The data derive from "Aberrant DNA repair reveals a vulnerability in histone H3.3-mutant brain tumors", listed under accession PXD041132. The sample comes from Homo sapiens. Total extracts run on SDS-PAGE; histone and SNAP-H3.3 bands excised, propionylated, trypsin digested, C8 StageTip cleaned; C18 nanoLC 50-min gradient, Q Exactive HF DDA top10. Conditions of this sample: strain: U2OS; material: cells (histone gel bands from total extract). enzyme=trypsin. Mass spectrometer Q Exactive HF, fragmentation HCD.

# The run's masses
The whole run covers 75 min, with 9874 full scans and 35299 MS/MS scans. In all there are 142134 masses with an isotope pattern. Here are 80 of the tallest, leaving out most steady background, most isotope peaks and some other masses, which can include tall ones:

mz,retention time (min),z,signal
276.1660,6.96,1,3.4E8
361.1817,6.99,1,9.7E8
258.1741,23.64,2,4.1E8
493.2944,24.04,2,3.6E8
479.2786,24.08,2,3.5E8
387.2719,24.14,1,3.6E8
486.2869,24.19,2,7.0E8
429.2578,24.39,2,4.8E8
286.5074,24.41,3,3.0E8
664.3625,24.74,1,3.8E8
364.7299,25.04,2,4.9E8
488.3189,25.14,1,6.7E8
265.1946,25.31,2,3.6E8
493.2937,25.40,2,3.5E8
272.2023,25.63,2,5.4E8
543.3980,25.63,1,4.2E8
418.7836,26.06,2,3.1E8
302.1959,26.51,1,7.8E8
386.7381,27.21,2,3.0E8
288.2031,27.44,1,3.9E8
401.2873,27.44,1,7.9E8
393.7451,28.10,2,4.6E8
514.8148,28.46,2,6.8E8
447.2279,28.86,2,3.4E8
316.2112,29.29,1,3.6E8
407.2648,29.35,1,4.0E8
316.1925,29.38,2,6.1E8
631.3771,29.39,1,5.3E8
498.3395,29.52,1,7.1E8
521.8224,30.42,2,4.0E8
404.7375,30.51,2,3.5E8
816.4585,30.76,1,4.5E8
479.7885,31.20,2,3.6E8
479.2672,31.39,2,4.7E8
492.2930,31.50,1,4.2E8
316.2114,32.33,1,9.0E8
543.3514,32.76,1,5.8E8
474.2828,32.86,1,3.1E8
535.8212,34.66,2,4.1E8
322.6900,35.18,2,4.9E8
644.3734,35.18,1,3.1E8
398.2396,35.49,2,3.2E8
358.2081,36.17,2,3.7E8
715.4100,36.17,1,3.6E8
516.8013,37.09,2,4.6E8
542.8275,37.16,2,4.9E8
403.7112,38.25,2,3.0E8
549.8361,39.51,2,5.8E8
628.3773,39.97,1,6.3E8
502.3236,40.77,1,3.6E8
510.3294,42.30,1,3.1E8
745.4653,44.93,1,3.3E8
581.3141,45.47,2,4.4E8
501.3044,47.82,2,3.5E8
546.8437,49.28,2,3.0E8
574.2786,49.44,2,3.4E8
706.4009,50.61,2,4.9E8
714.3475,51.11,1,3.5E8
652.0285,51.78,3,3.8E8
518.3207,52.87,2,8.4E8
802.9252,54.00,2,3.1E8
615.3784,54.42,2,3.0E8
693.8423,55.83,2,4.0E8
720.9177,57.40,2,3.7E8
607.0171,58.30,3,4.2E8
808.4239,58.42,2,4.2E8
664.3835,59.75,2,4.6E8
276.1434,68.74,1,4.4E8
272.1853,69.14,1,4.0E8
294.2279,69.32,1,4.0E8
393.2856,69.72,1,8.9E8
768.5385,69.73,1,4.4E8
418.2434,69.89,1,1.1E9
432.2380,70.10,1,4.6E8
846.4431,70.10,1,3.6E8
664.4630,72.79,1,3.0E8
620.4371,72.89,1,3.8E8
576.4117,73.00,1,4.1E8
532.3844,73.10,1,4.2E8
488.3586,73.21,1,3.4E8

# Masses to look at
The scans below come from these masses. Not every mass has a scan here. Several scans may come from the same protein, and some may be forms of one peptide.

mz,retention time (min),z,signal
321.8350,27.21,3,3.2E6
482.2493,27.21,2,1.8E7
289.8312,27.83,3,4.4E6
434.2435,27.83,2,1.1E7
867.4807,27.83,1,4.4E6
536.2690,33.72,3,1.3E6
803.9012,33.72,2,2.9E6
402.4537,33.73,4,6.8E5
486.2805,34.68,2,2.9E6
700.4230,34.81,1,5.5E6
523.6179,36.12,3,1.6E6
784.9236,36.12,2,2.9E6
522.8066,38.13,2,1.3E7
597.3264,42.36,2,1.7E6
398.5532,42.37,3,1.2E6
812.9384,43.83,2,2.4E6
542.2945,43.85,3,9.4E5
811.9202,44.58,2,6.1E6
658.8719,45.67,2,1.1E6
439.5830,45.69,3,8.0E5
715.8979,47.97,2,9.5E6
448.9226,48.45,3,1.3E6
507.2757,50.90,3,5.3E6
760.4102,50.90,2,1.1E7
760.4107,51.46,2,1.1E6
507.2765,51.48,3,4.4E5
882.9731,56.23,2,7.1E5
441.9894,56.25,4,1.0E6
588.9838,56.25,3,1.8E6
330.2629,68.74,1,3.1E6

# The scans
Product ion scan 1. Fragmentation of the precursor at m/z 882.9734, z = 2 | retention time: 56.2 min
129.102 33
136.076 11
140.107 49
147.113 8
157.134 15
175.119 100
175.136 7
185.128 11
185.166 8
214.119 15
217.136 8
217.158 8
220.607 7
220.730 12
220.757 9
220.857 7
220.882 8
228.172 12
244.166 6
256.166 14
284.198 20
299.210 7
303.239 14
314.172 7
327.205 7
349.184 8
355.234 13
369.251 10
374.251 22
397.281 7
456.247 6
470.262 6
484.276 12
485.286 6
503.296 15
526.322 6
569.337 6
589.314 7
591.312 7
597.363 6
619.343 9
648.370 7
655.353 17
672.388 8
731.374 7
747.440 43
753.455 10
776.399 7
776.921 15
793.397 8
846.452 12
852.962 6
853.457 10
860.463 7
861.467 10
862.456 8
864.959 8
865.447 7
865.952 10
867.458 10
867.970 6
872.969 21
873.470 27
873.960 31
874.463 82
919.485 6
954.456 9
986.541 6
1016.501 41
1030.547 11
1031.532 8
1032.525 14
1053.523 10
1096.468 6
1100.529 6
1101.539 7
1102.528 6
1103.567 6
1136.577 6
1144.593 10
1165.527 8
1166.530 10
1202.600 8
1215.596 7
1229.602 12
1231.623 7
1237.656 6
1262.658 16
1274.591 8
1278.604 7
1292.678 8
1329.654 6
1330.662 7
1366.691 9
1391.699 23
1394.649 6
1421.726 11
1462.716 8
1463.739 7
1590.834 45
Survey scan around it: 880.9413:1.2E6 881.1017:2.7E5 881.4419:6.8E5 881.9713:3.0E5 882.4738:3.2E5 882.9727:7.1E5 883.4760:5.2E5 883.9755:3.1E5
Candidates: {"AAALEFLNRFEEAKR": "firm, 99%"}
Explained peaks: 175.119 = y1, 214.119 = b3, 256.166 = int AAL, 299.210 = a4, 314.172 = int ALE, 327.205 = b4, 374.251 = y3, 456.247 = b5, 485.286 = y4-18, 503.296 = y4, 655.353 = y10^2+, 873.960 = parent-18^2+, 874.463 = parent-17^2+, 986.541 = b9, 1031.532 = y8-18, 1032.525 = y8-17, 1262.658 = b11, 1292.678 = y10-17, 1391.699 = b12, 1421.726 = y11-17, 1462.716 = b13, 1590.834 = b14

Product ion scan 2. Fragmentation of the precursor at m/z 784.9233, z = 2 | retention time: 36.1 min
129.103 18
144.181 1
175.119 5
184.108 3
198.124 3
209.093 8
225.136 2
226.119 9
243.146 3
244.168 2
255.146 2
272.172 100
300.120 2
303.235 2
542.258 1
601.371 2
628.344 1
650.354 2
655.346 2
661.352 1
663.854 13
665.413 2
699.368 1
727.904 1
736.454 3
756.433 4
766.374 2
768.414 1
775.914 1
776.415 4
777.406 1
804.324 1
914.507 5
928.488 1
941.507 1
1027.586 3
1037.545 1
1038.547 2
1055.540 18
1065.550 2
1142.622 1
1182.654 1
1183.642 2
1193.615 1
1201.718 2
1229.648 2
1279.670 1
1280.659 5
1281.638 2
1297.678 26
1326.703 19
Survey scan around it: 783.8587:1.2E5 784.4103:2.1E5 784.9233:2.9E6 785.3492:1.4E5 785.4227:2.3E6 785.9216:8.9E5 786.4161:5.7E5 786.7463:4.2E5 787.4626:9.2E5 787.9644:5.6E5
Candidates: {"NKPSDLGTKLQDPR": "firm, 99%"}
Explained peaks: 175.119 = y1, 225.136 = b2-18, 226.119 = b2-17, 243.146 = b2, 255.146 = y2-17, 272.172 = y2, 300.120 = int PSD, 542.258 = b5, 628.344 = y5, 655.346 = b6, 663.854 = y12^2+, 727.904 = y13^2+, 756.433 = y6, 775.914 = parent-18^2+, 776.415 = parent-17^2+, 914.507 = y8, 941.507 = b9, 1027.586 = y9, 1142.622 = y10, 1182.654 = b11, 1229.648 = y11, 1279.670 = b12-18, 1280.659 = b12-17, 1297.678 = b12, 1326.703 = y12

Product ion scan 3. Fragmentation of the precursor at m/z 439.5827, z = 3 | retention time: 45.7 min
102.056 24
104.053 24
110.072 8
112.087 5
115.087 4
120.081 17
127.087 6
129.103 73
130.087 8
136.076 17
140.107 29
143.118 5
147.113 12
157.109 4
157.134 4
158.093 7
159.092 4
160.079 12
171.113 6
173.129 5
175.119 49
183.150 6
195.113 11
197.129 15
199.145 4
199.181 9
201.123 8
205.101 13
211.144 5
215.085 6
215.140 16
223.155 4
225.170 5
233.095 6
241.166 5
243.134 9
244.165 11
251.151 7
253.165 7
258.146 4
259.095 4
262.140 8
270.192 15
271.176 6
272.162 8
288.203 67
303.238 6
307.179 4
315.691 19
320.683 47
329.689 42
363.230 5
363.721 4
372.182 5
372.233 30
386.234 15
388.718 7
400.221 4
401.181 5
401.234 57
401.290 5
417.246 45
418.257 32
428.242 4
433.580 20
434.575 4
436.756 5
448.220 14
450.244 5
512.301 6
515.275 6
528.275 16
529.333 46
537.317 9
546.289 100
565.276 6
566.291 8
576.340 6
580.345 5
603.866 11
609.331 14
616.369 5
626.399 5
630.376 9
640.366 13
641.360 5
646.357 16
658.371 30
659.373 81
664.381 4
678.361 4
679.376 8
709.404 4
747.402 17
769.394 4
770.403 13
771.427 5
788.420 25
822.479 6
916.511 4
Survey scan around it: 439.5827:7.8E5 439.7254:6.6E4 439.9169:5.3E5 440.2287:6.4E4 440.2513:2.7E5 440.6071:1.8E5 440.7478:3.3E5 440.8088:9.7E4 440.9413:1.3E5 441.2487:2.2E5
Candidates: {"RLMKELEEIR": "firm, 99%"}
Explained peaks: 102.056 = E immonium, 104.053 = M immonium, 112.087 = R-17 immonium, 127.087 = b2-17^2+, 157.109 = y1-18, 158.093 = y1-17, 175.119 = y1, 201.123 = b3^2+, 215.140 = int EL-28, 243.134 = int EL, 253.165 = b2-17, 258.146 = int KE, 259.095 = int EE, 270.192 = b2, 271.176 = y2-17, 288.203 = y2, 320.683 = b5-18^2+, 329.689 = b5^2+, 386.234 = b6^2+, 400.221 = y3-17, 401.234 = b3, 417.246 = y3, 433.580 = parent-18^3+, 450.244 = y7-17^2+, 512.301 = b4-17, 515.275 = b8^2+, 528.275 = y4-18, 529.333 = b4, 546.289 = y4, 630.376 = a5, 640.366 = b5-18, 641.360 = y5-18, 658.371 = b5, 659.373 = y5, 770.403 = y6-18, 788.420 = y6, 916.511 = y7

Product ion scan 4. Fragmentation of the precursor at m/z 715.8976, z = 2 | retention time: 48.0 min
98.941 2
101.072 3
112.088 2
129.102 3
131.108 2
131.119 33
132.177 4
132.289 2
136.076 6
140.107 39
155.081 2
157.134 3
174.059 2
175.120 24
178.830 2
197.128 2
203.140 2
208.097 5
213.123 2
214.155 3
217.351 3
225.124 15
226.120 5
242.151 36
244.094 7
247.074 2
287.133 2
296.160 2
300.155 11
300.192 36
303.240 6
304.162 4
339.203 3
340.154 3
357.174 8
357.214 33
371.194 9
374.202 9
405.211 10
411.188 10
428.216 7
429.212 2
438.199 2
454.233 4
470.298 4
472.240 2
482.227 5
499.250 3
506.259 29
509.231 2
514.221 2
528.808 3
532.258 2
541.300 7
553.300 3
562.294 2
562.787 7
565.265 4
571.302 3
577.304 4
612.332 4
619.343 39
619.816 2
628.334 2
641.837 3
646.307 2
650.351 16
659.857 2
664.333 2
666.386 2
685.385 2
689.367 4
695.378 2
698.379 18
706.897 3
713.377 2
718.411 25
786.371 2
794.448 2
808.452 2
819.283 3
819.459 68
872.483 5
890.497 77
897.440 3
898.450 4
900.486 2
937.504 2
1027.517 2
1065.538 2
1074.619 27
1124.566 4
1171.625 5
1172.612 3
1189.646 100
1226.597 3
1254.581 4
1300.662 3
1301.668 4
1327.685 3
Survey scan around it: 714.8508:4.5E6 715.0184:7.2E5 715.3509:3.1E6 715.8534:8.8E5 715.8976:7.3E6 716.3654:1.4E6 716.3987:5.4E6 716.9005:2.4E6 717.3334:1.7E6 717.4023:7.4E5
Candidates: {"LQDK[+56.0262]ATVLTTER": "good, 90%"}
Explained peaks: 101.072 = Q immonium, 112.088 = R-17 immonium, 175.120 = y1, 214.155 = a2, 225.124 = b2-17, 242.151 = b2, 244.094 = int QD, 287.133 = y2-17, 300.155 = int DK[+56.0262], 304.162 = y2, 339.203 = int K[+56.0262]AT-18, 340.154 = b3-17, 357.174 = b3, 357.214 = int K[+56.0262]AT, 371.194 = int DK[+56.0262]A, 405.211 = y3, 428.216 = int QDK[+56.0262], 472.240 = int DK[+56.0262]AT, 499.250 = int QDK[+56.0262]A, 506.259 = y4, 528.808 = y9-18^2+, 541.300 = b4, 612.332 = b5, 619.343 = y5, 650.351 = y11-18^2+, 695.378 = b6-18, 706.897 = parent-18^2+, 718.411 = y6, 794.448 = b7-18, 819.459 = y7, 872.483 = y8-18, 890.497 = y8, 1074.619 = y9, 1171.625 = y10-18, 1172.612 = y10-17, 1189.646 = y10

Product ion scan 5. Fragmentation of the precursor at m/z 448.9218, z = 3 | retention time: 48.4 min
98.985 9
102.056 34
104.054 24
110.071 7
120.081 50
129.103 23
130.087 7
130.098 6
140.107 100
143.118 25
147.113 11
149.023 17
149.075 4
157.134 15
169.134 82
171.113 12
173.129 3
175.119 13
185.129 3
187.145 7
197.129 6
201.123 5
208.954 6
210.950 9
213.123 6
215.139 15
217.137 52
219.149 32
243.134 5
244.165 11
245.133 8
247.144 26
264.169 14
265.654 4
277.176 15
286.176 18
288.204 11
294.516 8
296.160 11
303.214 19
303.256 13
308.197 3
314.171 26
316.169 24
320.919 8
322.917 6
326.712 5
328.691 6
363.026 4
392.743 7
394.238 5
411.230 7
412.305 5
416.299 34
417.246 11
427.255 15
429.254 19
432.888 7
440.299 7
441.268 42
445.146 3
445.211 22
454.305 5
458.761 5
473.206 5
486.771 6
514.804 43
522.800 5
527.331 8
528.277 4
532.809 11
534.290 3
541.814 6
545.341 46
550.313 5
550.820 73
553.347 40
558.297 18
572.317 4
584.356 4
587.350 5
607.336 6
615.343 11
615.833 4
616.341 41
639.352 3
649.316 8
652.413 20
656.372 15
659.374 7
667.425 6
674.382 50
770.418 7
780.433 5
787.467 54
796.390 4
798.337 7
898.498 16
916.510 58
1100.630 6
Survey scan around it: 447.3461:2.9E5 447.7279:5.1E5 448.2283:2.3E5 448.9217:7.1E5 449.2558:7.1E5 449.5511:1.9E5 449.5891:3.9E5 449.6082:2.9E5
Candidates: {"LMK[+56.0262]ELEEIRK": "good, 90%"}
Explained peaks: 102.056 = E immonium, 104.054 = M immonium, 129.103 = y1-18, 130.087 = y1-17, 147.113 = y1, 217.137 = a2, 245.133 = b2, 264.169 = y4-18^2+, 303.214 = y2, 328.691 = y5-18^2+, 394.238 = y6^2+, 411.230 = y9^3+, 416.299 = y3, 427.255 = int K[+56.0262]EL, 429.254 = b3, 445.211 = int MK[+56.0262]E, 458.761 = y7^2+, 527.331 = y4-18, 528.277 = int EEIR, 541.814 = y8-18^2+, 545.341 = y4, 550.820 = y8^2+, 558.297 = b4, 607.336 = y9-18^2+, 616.341 = y9^2+, 656.372 = y5-18, 674.382 = y5, 787.467 = y6, 898.498 = y7-18, 916.510 = y7, 1100.630 = y8

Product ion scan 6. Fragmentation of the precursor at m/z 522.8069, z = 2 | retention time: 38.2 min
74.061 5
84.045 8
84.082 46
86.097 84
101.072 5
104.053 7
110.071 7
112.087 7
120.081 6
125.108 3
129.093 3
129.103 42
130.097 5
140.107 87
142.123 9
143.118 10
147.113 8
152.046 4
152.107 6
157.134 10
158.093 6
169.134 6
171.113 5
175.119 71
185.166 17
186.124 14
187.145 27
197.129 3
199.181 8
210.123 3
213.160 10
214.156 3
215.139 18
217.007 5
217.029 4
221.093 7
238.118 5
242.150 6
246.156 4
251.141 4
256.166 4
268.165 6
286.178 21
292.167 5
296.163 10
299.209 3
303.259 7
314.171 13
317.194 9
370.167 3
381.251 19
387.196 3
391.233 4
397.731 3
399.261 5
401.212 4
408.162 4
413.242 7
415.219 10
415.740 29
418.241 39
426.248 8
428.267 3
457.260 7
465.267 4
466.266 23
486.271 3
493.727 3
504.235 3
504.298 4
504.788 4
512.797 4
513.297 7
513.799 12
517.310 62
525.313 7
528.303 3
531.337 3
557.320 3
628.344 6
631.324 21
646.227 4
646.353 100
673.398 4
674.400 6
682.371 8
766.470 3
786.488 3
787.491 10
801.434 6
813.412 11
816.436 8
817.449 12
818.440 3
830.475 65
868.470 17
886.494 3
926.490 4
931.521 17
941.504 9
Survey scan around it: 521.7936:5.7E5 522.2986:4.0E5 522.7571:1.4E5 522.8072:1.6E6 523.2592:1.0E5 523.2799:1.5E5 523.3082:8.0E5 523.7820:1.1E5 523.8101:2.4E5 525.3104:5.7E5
Candidates: {"LTK[+56.0262]EVTAAR": "good, 90%"}
Explained peaks: 74.061 = T immonium, 84.045 = E-18 immonium, 86.097 = L/I immonium, 112.087 = R-17 immonium, 158.093 = y1-17, 175.119 = y1, 187.145 = a2, 197.129 = b2-18, 215.139 = b2, 246.156 = y2, 268.165 = int TK[+56.0262]-18, 286.178 = int TK[+56.0262], 296.163 = int K[+56.0262]E-18, 314.171 = int K[+56.0262]E, 317.194 = y3, 381.251 = b3-18, 399.261 = b3, 401.212 = y4-17, 413.242 = int K[+56.0262]EV, 415.219 = int TK[+56.0262]E, 415.740 = y7^2+, 418.241 = y4, 457.260 = y8-18^2+, 466.266 = y8^2+, 513.799 = parent-18^2+, 517.310 = y5, 528.303 = b4, 628.344 = y6-18, 646.353 = y6, 830.475 = y7, 931.521 = y8

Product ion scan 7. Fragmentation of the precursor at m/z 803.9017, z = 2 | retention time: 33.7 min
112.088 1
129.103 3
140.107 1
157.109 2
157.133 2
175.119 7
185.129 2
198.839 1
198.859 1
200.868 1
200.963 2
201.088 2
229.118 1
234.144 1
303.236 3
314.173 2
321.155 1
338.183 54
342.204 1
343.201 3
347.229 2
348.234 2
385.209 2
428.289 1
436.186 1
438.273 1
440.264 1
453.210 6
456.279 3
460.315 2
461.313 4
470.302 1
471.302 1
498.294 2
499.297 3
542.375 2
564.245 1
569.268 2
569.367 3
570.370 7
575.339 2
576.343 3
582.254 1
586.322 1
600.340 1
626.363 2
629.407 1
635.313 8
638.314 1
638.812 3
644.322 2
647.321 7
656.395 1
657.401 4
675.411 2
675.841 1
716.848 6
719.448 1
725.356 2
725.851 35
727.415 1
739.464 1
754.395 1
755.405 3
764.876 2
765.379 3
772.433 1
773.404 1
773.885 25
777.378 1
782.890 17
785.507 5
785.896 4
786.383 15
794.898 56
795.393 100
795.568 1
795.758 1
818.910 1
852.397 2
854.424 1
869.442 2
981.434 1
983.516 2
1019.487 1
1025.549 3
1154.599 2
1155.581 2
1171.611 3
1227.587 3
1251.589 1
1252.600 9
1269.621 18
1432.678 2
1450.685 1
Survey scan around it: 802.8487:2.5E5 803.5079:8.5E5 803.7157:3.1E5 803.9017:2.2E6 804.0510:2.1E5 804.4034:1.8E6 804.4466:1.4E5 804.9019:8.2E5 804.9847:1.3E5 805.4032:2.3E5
Candidates: {"AIEVGRENREDYR": "firm, 99%"}
Explained peaks: 112.088 = R-17 immonium, 157.109 = y1-18, 157.133 = a2, 175.119 = y1, 185.129 = b2, 229.118 = int EV, 314.173 = b3, 321.155 = y2-17, 338.183 = y2, 342.204 = int IEV, 436.186 = y3-17, 453.210 = y3, 564.245 = y4-18, 569.268 = y8^2+, 582.254 = y4, 626.363 = b6, 635.313 = b11^2+, 638.314 = y10-18^2+, 638.812 = y10-17^2+, 647.321 = y10^2+, 716.848 = b12^2+, 727.415 = a7, 755.405 = b7, 794.898 = parent-18^2+, 795.393 = parent-17^2+, 852.397 = y6, 869.442 = b8, 981.434 = y7, 1025.549 = b9, 1154.599 = b10, 1252.600 = b11-17, 1269.621 = b11, 1432.678 = b12

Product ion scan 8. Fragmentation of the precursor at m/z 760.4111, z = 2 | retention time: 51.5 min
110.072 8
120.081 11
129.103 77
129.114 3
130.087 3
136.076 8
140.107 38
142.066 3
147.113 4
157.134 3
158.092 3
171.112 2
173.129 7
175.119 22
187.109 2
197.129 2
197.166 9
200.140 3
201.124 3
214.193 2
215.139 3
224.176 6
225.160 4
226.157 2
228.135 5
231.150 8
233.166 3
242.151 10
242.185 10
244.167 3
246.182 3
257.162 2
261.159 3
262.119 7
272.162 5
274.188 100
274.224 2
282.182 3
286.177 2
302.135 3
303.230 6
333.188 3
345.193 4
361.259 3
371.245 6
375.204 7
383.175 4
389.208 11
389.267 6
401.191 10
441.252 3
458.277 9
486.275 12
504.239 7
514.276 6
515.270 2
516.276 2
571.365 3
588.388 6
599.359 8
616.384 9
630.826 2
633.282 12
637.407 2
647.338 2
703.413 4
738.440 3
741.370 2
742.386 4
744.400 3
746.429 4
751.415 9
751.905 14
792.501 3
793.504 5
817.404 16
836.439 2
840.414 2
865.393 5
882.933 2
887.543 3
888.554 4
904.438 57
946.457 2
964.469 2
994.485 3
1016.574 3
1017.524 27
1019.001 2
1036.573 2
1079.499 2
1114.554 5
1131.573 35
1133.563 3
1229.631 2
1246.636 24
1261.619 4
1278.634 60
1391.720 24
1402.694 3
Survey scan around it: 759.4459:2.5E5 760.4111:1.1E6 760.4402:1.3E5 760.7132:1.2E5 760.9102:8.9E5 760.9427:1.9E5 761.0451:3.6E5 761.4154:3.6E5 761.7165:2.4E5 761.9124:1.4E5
Candidates: {"KLFNLSK[+56.0262]EDDVR": "good, 90%"}
Explained peaks: 120.081 = F immonium, 129.114 = R immonium, 158.092 = y1-17, 173.129 = int LS-28, 175.119 = y1, 200.140 = int NL-28, 201.124 = int LS, 214.193 = a2, 224.176 = b2-18, 225.160 = b2-17, 228.135 = int NL, 233.166 = int LF-28, 242.185 = b2, 244.167 = int SK[+56.0262]-28, 257.162 = y2-17, 261.159 = int LF, 262.119 = int FN, 272.162 = int SK[+56.0262], 274.188 = y2, 361.259 = a3, 371.245 = b3-18, 375.204 = int LFN, 389.208 = y3, 486.275 = b4-17, 504.239 = y4, 588.388 = a5, 599.359 = b5-17, 616.384 = b5, 633.282 = y5, 703.413 = b6, 751.415 = parent-18^2+, 751.905 = parent-17^2+, 817.404 = y6, 887.543 = b7, 904.438 = y7, 1016.574 = b8, 1017.524 = y8, 1114.554 = y9-17, 1131.573 = y9, 1246.636 = b10, 1261.619 = y10-17, 1278.634 = y10, 1391.720 = y11

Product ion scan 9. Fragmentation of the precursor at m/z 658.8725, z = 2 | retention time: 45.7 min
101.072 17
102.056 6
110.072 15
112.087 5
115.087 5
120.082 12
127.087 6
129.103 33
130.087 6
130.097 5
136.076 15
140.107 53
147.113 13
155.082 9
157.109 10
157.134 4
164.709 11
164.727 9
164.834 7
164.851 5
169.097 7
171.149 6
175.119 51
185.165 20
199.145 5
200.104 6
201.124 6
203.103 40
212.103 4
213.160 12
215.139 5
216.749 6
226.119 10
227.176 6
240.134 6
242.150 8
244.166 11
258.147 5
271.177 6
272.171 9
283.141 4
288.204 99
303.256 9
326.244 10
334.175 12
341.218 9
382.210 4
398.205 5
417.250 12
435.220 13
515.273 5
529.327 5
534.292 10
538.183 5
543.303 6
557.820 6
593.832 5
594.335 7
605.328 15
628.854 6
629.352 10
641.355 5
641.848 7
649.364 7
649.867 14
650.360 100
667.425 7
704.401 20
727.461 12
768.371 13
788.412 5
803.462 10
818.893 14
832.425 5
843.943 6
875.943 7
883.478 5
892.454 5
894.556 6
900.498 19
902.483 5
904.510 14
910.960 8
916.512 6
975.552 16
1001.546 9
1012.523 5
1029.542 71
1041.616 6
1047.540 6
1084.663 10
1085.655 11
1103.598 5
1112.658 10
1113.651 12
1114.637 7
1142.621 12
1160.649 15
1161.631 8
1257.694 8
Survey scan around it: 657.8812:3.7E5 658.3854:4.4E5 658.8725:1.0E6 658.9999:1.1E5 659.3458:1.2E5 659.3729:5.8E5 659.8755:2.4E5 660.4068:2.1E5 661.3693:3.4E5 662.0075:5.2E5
Same neutral mass as scan 3, at another charge and at about the same time. Shared peaks include scan 3's b4, b8^2+, y1, y2, y3, y6 and y7.
Candidates: {"RLMKELEEIR": "firm, 99%"}
Explained peaks: 102.056 = E immonium, 112.087 = R-17 immonium, 157.109 = y1-18, 175.119 = y1, 271.177 = y2-17, 288.204 = y2, 417.250 = y3, 515.273 = b8^2+, 529.327 = b4, 649.867 = parent-18^2+, 650.360 = parent-17^2+, 788.412 = y6, 883.478 = b7-17, 900.498 = b7, 916.512 = y7, 1001.546 = a8, 1012.523 = b8-17, 1029.542 = b8, 1047.540 = y8, 1114.637 = a9, 1142.621 = b9, 1160.649 = y9

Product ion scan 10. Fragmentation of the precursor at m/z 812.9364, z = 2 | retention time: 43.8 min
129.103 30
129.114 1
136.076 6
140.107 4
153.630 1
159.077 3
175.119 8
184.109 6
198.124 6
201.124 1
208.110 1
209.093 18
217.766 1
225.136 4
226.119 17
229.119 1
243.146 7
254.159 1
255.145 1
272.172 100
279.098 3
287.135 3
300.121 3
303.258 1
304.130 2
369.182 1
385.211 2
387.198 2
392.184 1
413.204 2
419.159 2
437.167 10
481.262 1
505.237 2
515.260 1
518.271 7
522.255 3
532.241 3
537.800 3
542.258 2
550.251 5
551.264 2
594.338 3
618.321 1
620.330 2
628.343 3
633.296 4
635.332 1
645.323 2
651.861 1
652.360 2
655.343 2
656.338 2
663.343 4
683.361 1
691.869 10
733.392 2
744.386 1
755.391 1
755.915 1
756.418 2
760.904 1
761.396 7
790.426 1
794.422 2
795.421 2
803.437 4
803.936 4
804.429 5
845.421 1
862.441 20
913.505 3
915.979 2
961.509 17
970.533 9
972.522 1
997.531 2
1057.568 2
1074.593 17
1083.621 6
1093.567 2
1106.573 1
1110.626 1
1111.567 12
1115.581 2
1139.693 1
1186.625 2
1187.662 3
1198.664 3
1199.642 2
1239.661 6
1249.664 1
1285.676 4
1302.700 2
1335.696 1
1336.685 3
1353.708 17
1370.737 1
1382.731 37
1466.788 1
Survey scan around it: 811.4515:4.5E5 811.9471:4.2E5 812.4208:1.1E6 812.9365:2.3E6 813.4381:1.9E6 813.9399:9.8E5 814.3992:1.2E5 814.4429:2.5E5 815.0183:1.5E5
Relative to scan 2, this peptide measures about 56.03 Da heavier. Recurring here: that scan's b2, b5, b6, y1, y2 and y5. Moved by the same mass: scan 2's b9 to 997.531, b12 to 1353.708, y8 to 970.533, y9 to 1083.621, y11 to 1285.676.
Candidates: {"NKPSDLGTK[+56.0262]LQDPR": "good, 85%", "none of these": "speculative, 15%"}
Explained peaks: 129.114 = R immonium, 159.077 = int GT, 175.119 = y1, 201.124 = int DL-28, 225.136 = b2-18, 226.119 = b2-17, 229.119 = int DL, 243.146 = b2, 254.159 = y2-18, 255.145 = y2-17, 272.172 = y2, 300.121 = int PSD, 387.198 = y3, 413.204 = int PSDL, 515.260 = y4, 542.258 = b5, 628.343 = y5, 655.343 = b6, 683.361 = y12-17^2+, 691.869 = y12^2+, 755.915 = y13^2+, 756.418 = y13^2+ isotope, 803.936 = parent-18^2+, 804.429 = parent-17^2+, 913.505 = y7, 970.533 = y8, 997.531 = b9, 1083.621 = y9, 1110.626 = b10, 1285.676 = y11, 1335.696 = b12-18, 1336.685 = b12-17, 1353.708 = b12, 1382.731 = y12

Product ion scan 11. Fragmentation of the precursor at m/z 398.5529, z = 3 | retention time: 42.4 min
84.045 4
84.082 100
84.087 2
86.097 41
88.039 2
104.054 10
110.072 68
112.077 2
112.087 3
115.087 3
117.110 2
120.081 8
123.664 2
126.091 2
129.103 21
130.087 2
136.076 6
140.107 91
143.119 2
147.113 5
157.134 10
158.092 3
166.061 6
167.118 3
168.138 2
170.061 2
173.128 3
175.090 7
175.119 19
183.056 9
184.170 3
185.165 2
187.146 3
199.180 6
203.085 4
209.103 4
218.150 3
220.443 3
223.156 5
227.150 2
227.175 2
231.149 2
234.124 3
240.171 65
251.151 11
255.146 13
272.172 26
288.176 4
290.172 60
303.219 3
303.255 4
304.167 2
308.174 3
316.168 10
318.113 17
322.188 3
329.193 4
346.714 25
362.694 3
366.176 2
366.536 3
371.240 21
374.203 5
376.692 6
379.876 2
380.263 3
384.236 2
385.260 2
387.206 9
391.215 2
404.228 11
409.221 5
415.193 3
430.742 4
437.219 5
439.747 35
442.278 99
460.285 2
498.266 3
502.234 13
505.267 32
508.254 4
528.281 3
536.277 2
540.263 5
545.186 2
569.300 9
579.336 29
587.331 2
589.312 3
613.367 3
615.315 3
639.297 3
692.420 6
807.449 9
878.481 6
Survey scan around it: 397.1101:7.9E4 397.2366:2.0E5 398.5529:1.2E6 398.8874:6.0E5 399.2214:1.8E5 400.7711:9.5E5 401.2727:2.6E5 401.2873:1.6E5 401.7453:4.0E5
Candidates: {"K[+56.0262]MADLHAVPR": "good, 85%", "none of these": "speculative, 15%"}
Explained peaks: 86.097 = L/I immonium, 88.039 = D immonium, 104.054 = M immonium, 110.072 = H immonium, 112.087 = R-17 immonium, 157.134 = a1, 158.092 = y1-17, 175.090 = int MA-28, 175.119 = y1, 203.085 = int MA, 209.103 = int HA, 223.156 = int LH-28, 251.151 = int LH, 255.146 = y2-17, 272.172 = y2, 288.176 = a2, 290.172 = y5^2+, 308.174 = int HAV, 316.168 = b2, 318.113 = int MAD, 322.188 = int LHA, 346.714 = y6^2+, 366.176 = int DLH, 371.240 = y3, 376.692 = b6^2+, 387.206 = b3, 404.228 = y7^2+, 430.742 = y8-18^2+, 439.747 = y8^2+, 442.278 = y4, 502.234 = b4, 505.267 = y9^2+, 579.336 = y5, 615.315 = b5, 692.420 = y6, 807.449 = y7, 878.481 = y8

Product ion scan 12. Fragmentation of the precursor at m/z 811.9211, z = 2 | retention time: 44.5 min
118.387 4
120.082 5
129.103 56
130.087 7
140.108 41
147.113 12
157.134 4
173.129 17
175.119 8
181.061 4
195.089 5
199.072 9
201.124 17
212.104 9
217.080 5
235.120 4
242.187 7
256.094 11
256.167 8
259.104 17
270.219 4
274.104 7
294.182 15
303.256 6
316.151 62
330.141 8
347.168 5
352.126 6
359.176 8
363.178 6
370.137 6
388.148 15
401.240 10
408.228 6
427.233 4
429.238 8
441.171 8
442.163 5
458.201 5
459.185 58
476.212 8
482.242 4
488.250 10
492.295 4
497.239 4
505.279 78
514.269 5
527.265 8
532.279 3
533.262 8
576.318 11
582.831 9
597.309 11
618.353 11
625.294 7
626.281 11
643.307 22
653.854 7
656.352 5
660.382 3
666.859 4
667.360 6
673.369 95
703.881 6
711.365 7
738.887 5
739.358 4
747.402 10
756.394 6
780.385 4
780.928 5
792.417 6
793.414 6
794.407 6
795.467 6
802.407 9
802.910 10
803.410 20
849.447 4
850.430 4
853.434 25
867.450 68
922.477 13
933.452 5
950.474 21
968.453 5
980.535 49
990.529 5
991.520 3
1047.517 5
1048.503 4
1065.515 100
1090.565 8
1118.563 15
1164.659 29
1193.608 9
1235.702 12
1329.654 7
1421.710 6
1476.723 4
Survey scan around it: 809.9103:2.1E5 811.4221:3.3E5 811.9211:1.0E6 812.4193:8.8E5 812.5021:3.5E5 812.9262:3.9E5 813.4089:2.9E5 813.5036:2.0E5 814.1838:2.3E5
Candidates: {"TVDLKPDWGKGYSR selected as M+1": "firm, 99%"}
Explained peaks: 173.129 = a2, 175.119 = y1, 201.124 = b2, 316.151 = b3, 401.240 = a4, 429.238 = b4, 482.242 = y4, 527.265 = int KPDW, 533.262 = y9^2+, 597.309 = y10^2+, 653.854 = y11^2+, 667.360 = y6, 711.365 = y12^2+, 802.407 = parent-18^2+, 802.910 = parent-17^2+, 803.410 = parent-17^2+ isotope, 853.434 = y7, 968.453 = y8, 1047.517 = y9-18, 1048.503 = y9-17, 1065.515 = y9, 1193.608 = y10, 1421.710 = y12

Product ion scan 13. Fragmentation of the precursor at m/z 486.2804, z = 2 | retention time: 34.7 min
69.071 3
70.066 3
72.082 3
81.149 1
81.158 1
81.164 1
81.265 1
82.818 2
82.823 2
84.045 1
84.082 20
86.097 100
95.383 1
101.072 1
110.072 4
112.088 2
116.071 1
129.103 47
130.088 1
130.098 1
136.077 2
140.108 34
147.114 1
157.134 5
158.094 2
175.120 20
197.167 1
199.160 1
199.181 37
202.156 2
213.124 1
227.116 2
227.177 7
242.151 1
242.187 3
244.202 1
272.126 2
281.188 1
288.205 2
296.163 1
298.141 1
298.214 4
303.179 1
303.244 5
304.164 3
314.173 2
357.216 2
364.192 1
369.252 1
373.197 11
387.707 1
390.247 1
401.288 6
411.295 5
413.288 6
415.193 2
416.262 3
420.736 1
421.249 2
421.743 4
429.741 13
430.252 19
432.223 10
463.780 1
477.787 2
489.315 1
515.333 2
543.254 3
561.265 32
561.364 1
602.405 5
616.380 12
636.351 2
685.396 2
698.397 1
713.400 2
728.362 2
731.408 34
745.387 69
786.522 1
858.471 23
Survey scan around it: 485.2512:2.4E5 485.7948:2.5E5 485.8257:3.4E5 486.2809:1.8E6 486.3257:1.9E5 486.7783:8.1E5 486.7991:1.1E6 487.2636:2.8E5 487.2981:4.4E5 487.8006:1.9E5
Candidates: {"ILK[+56.0262]EQER": "good, 90%"}
Explained peaks: 84.045 = E-18 immonium, 86.097 = L/I immonium, 101.072 = Q immonium, 112.088 = R-17 immonium, 158.094 = y1-17, 175.120 = y1, 199.181 = a2, 227.177 = b2, 296.163 = int K[+56.0262]E-18, 298.214 = int LK[+56.0262], 304.164 = y2, 314.173 = int K[+56.0262]E, 364.192 = y5-18^2+, 373.197 = y5^2+, 411.295 = b3, 415.193 = y3-17, 420.736 = y6-18^2+, 429.741 = y6^2+, 432.223 = y3, 543.254 = y4-18, 561.265 = y4, 728.362 = y5-17, 745.387 = y5, 858.471 = y6

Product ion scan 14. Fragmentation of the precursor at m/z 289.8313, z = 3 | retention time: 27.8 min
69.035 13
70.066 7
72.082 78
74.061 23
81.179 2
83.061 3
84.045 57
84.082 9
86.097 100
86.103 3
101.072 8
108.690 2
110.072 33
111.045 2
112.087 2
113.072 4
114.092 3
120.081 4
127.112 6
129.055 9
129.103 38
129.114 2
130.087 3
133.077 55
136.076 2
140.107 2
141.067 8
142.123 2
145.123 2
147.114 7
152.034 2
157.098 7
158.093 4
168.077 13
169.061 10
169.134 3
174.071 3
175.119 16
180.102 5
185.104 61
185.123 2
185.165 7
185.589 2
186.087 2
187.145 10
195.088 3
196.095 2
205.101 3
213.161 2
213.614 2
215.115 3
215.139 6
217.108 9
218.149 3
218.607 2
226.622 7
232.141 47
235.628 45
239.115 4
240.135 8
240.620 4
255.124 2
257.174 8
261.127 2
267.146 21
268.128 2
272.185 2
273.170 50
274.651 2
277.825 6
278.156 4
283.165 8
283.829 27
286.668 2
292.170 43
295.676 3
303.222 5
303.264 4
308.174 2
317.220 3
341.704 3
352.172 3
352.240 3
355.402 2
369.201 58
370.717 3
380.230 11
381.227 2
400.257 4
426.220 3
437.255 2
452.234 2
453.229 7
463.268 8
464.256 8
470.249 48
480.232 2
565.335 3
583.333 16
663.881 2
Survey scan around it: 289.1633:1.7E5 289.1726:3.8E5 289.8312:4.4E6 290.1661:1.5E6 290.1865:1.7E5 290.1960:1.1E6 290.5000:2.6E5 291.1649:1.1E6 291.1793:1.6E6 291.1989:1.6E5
Candidates: {"QGVLTHGR": "firm, 99%"}
Explained peaks: 72.082 = V immonium, 74.061 = T immonium, 84.045 = Q-17 immonium, 86.097 = L/I immonium, 101.072 = a1, 110.072 = H immonium, 112.087 = R-17 immonium, 129.103 = int GV-28, 129.114 = R immonium, 157.098 = int GV, 158.093 = a2, 168.077 = b2-18, 169.061 = b2-17, 175.119 = y1, 185.104 = y3^2+, 185.165 = int VL-28, 186.087 = b2, 187.145 = int LT-28, 195.088 = int HG, 213.161 = int VL, 215.115 = y2-17, 215.139 = int LT, 226.622 = y4-18^2+, 232.141 = y2, 235.628 = y4^2+, 239.115 = int TH, 267.146 = b3-18, 268.128 = b3-17, 283.165 = y5-18^2+, 283.829 = parent-18^3+, 292.170 = y5^2+, 341.704 = y6^2+, 352.172 = y3-17, 369.201 = y3, 380.230 = b4-18, 452.234 = y4-18, 470.249 = y4, 583.333 = y5

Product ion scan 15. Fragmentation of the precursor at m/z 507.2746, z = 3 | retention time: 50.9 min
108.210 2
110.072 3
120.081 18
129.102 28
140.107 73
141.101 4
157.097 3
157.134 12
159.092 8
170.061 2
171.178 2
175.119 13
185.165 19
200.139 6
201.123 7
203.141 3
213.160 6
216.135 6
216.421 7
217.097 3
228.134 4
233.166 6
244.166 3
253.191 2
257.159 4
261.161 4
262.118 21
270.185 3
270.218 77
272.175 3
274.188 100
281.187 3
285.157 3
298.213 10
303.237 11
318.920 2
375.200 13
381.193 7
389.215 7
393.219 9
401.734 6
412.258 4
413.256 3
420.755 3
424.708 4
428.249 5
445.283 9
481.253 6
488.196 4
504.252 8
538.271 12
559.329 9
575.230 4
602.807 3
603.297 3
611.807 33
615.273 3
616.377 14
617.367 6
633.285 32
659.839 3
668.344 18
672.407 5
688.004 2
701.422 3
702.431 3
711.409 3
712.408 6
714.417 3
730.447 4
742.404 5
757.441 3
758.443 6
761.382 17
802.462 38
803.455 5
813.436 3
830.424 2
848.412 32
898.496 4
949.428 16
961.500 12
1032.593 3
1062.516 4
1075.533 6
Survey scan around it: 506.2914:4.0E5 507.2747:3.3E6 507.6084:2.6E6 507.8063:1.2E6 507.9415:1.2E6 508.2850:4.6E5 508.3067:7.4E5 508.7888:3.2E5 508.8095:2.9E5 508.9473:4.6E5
The same neutral mass as scan 8, at another charge. A modification may sit on another residue here, which would move the fragments between the two sites. The peaks in common include that scan's y1, y2, y3 and y5.
Candidates: {"K[+56.0262]LFNLSKEDDVR": "good, 85%", "none of these": "speculative, 15%"}
Explained peaks: 120.081 = F immonium, 157.134 = a1, 175.119 = y1, 200.139 = int NL-28, 201.123 = int LS, 216.135 = int SK, 228.134 = int NL, 233.166 = int LF-28, 257.159 = y2-17, 261.161 = int LF, 262.118 = int FN, 270.218 = a2, 274.188 = y2, 281.187 = b2-17, 298.213 = b2, 375.200 = int LFN, 381.193 = y6^2+, 389.215 = y3, 424.708 = y7^2+, 428.249 = b3-17, 445.283 = b3, 481.253 = y8^2+, 488.196 = int KEDD, 538.271 = y9^2+, 559.329 = b4, 602.807 = y10-18^2+, 603.297 = y10-17^2+, 611.807 = y10^2+, 615.273 = y5-18, 633.285 = y5, 659.839 = y11-17^2+, 668.344 = y11^2+, 672.407 = b5, 742.404 = b6-17, 761.382 = y6, 848.412 = y7, 961.500 = y8, 1075.533 = y9

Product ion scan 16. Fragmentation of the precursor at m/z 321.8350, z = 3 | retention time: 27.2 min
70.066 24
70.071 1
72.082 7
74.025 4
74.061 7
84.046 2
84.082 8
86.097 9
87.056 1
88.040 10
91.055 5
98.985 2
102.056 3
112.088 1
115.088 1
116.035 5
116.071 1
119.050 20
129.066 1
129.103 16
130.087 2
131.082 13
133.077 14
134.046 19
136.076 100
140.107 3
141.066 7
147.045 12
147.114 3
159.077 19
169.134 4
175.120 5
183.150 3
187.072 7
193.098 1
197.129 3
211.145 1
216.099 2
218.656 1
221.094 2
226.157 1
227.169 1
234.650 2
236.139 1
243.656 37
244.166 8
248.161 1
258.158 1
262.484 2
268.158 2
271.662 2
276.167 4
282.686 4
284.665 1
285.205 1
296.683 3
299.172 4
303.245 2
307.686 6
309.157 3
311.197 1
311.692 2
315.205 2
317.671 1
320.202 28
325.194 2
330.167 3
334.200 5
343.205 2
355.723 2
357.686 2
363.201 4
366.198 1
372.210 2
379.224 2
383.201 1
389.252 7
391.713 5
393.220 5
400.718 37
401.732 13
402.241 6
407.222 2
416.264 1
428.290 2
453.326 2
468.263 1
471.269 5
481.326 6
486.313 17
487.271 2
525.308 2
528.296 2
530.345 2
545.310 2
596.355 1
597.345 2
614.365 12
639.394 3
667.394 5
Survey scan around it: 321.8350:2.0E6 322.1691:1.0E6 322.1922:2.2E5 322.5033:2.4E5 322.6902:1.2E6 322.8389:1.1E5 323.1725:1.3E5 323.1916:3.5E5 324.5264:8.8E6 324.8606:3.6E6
Candidates: {"YGEKRPVD": "firm, 98%"}
Explained peaks: 70.066 = P immonium, 72.082 = V immonium, 84.046 = E-18 immonium, 84.082 = K-17 immonium, 88.040 = D immonium, 102.056 = E immonium, 112.088 = R-17 immonium, 116.035 = y1-18, 134.046 = y1, 136.076 = Y immonium, 193.098 = a2, 221.094 = b2, 299.172 = y5-17^2+, 307.686 = y5^2+, 309.157 = b5-17^2+, 317.671 = b5^2+, 330.167 = y3, 357.686 = b6-17^2+, 363.201 = y6-18^2+, 366.198 = b6^2+, 372.210 = y6^2+, 391.713 = y7-18^2+, 400.718 = y7^2+, 407.222 = b7-17^2+, 468.263 = y4-18, 471.269 = int GEKR, 481.326 = int KRPV, 596.355 = y5-18, 614.365 = y5

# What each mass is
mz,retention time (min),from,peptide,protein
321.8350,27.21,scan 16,YGEKRPVD,UBE2L3 (or a close relative)
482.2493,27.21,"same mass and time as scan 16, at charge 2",YGEKRPVD,UBE2L3 (or a close relative)
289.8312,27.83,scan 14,QGVLTHGR,RPS6
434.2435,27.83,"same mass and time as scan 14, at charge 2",QGVLTHGR,RPS6
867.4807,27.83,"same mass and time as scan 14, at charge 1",QGVLTHGR,RPS6
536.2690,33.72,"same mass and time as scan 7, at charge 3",AIEVGRENREDYR,STIP1
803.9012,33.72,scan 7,AIEVGRENREDYR,STIP1
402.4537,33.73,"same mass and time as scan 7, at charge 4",AIEVGRENREDYR,STIP1
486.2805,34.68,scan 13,ILK[+56.0262]EQER,STIP1 (or a close relative)
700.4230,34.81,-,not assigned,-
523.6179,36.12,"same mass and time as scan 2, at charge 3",NKPSDLGTKLQDPR,STIP1
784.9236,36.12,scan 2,NKPSDLGTKLQDPR,STIP1
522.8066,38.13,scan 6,LTK[+56.0262]EVTAAR,PRPF19
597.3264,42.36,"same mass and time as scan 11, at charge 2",K[+56.0262]MADLHAVPR,DPYSL3
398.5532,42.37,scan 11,K[+56.0262]MADLHAVPR,DPYSL3
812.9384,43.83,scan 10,NKPSDLGTK[+56.0262]LQDPR,STIP1
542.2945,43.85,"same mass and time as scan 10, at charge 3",NKPSDLGTK[+56.0262]LQDPR,STIP1
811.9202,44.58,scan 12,TVDLKPDWGKGYSR selected as M+1,STIP1
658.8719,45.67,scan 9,RLMKELEEIR,UBE2L3 (or a close relative)
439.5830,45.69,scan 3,RLMKELEEIR,UBE2L3 (or a close relative)
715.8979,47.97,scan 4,LQDK[+56.0262]ATVLTTER,PRPF19
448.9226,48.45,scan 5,LMK[+56.0262]ELEEIRK,UBE2L3 (or a close relative)
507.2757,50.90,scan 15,K[+56.0262]LFNLSKEDDVR,RPS6
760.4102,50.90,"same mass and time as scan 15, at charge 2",K[+56.0262]LFNLSKEDDVR,RPS6
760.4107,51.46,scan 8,KLFNLSK[+56.0262]EDDVR,RPS6
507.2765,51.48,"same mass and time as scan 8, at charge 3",KLFNLSK[+56.0262]EDDVR,RPS6
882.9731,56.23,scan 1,AAALEFLNRFEEAKR,STIP1
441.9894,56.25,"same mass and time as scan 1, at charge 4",AAALEFLNRFEEAKR,STIP1
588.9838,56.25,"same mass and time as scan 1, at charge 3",AAALEFLNRFEEAKR,STIP1
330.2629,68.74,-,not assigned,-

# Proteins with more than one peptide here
- Scans 1, 2, 7, 10, 12 and 13: 5 peptides of Stress-induced-phosphoprotein 1 (STIP1, P31948). These scans cover residues 64-77, 79-93, 161-174, 285-297 and 345-351 of its 543 residues. 1 of the peptides could also come from a close relative.
- Scans 3, 5, 9 and 16: 3 peptides of Ubiquitin-conjugating enzyme E2 L3 (UBE2L3, P68036). These scans cover residues 6-16 and 147-154 of its 154 residues. Each could also come from a close relative.
- Scans 4 and 6: 2 peptides of Pre-mRNA-processing factor 19 (PRPF19, Q9UMS4). These scans cover residues 120-128 and 176-187 of its 504 residues.
- Scans 8, 14 and 15: 2 peptides of Small ribosomal subunit protein eS6 (RPS6, P62753). These scans cover residues 65-72 and 143-154 of its 249 residues.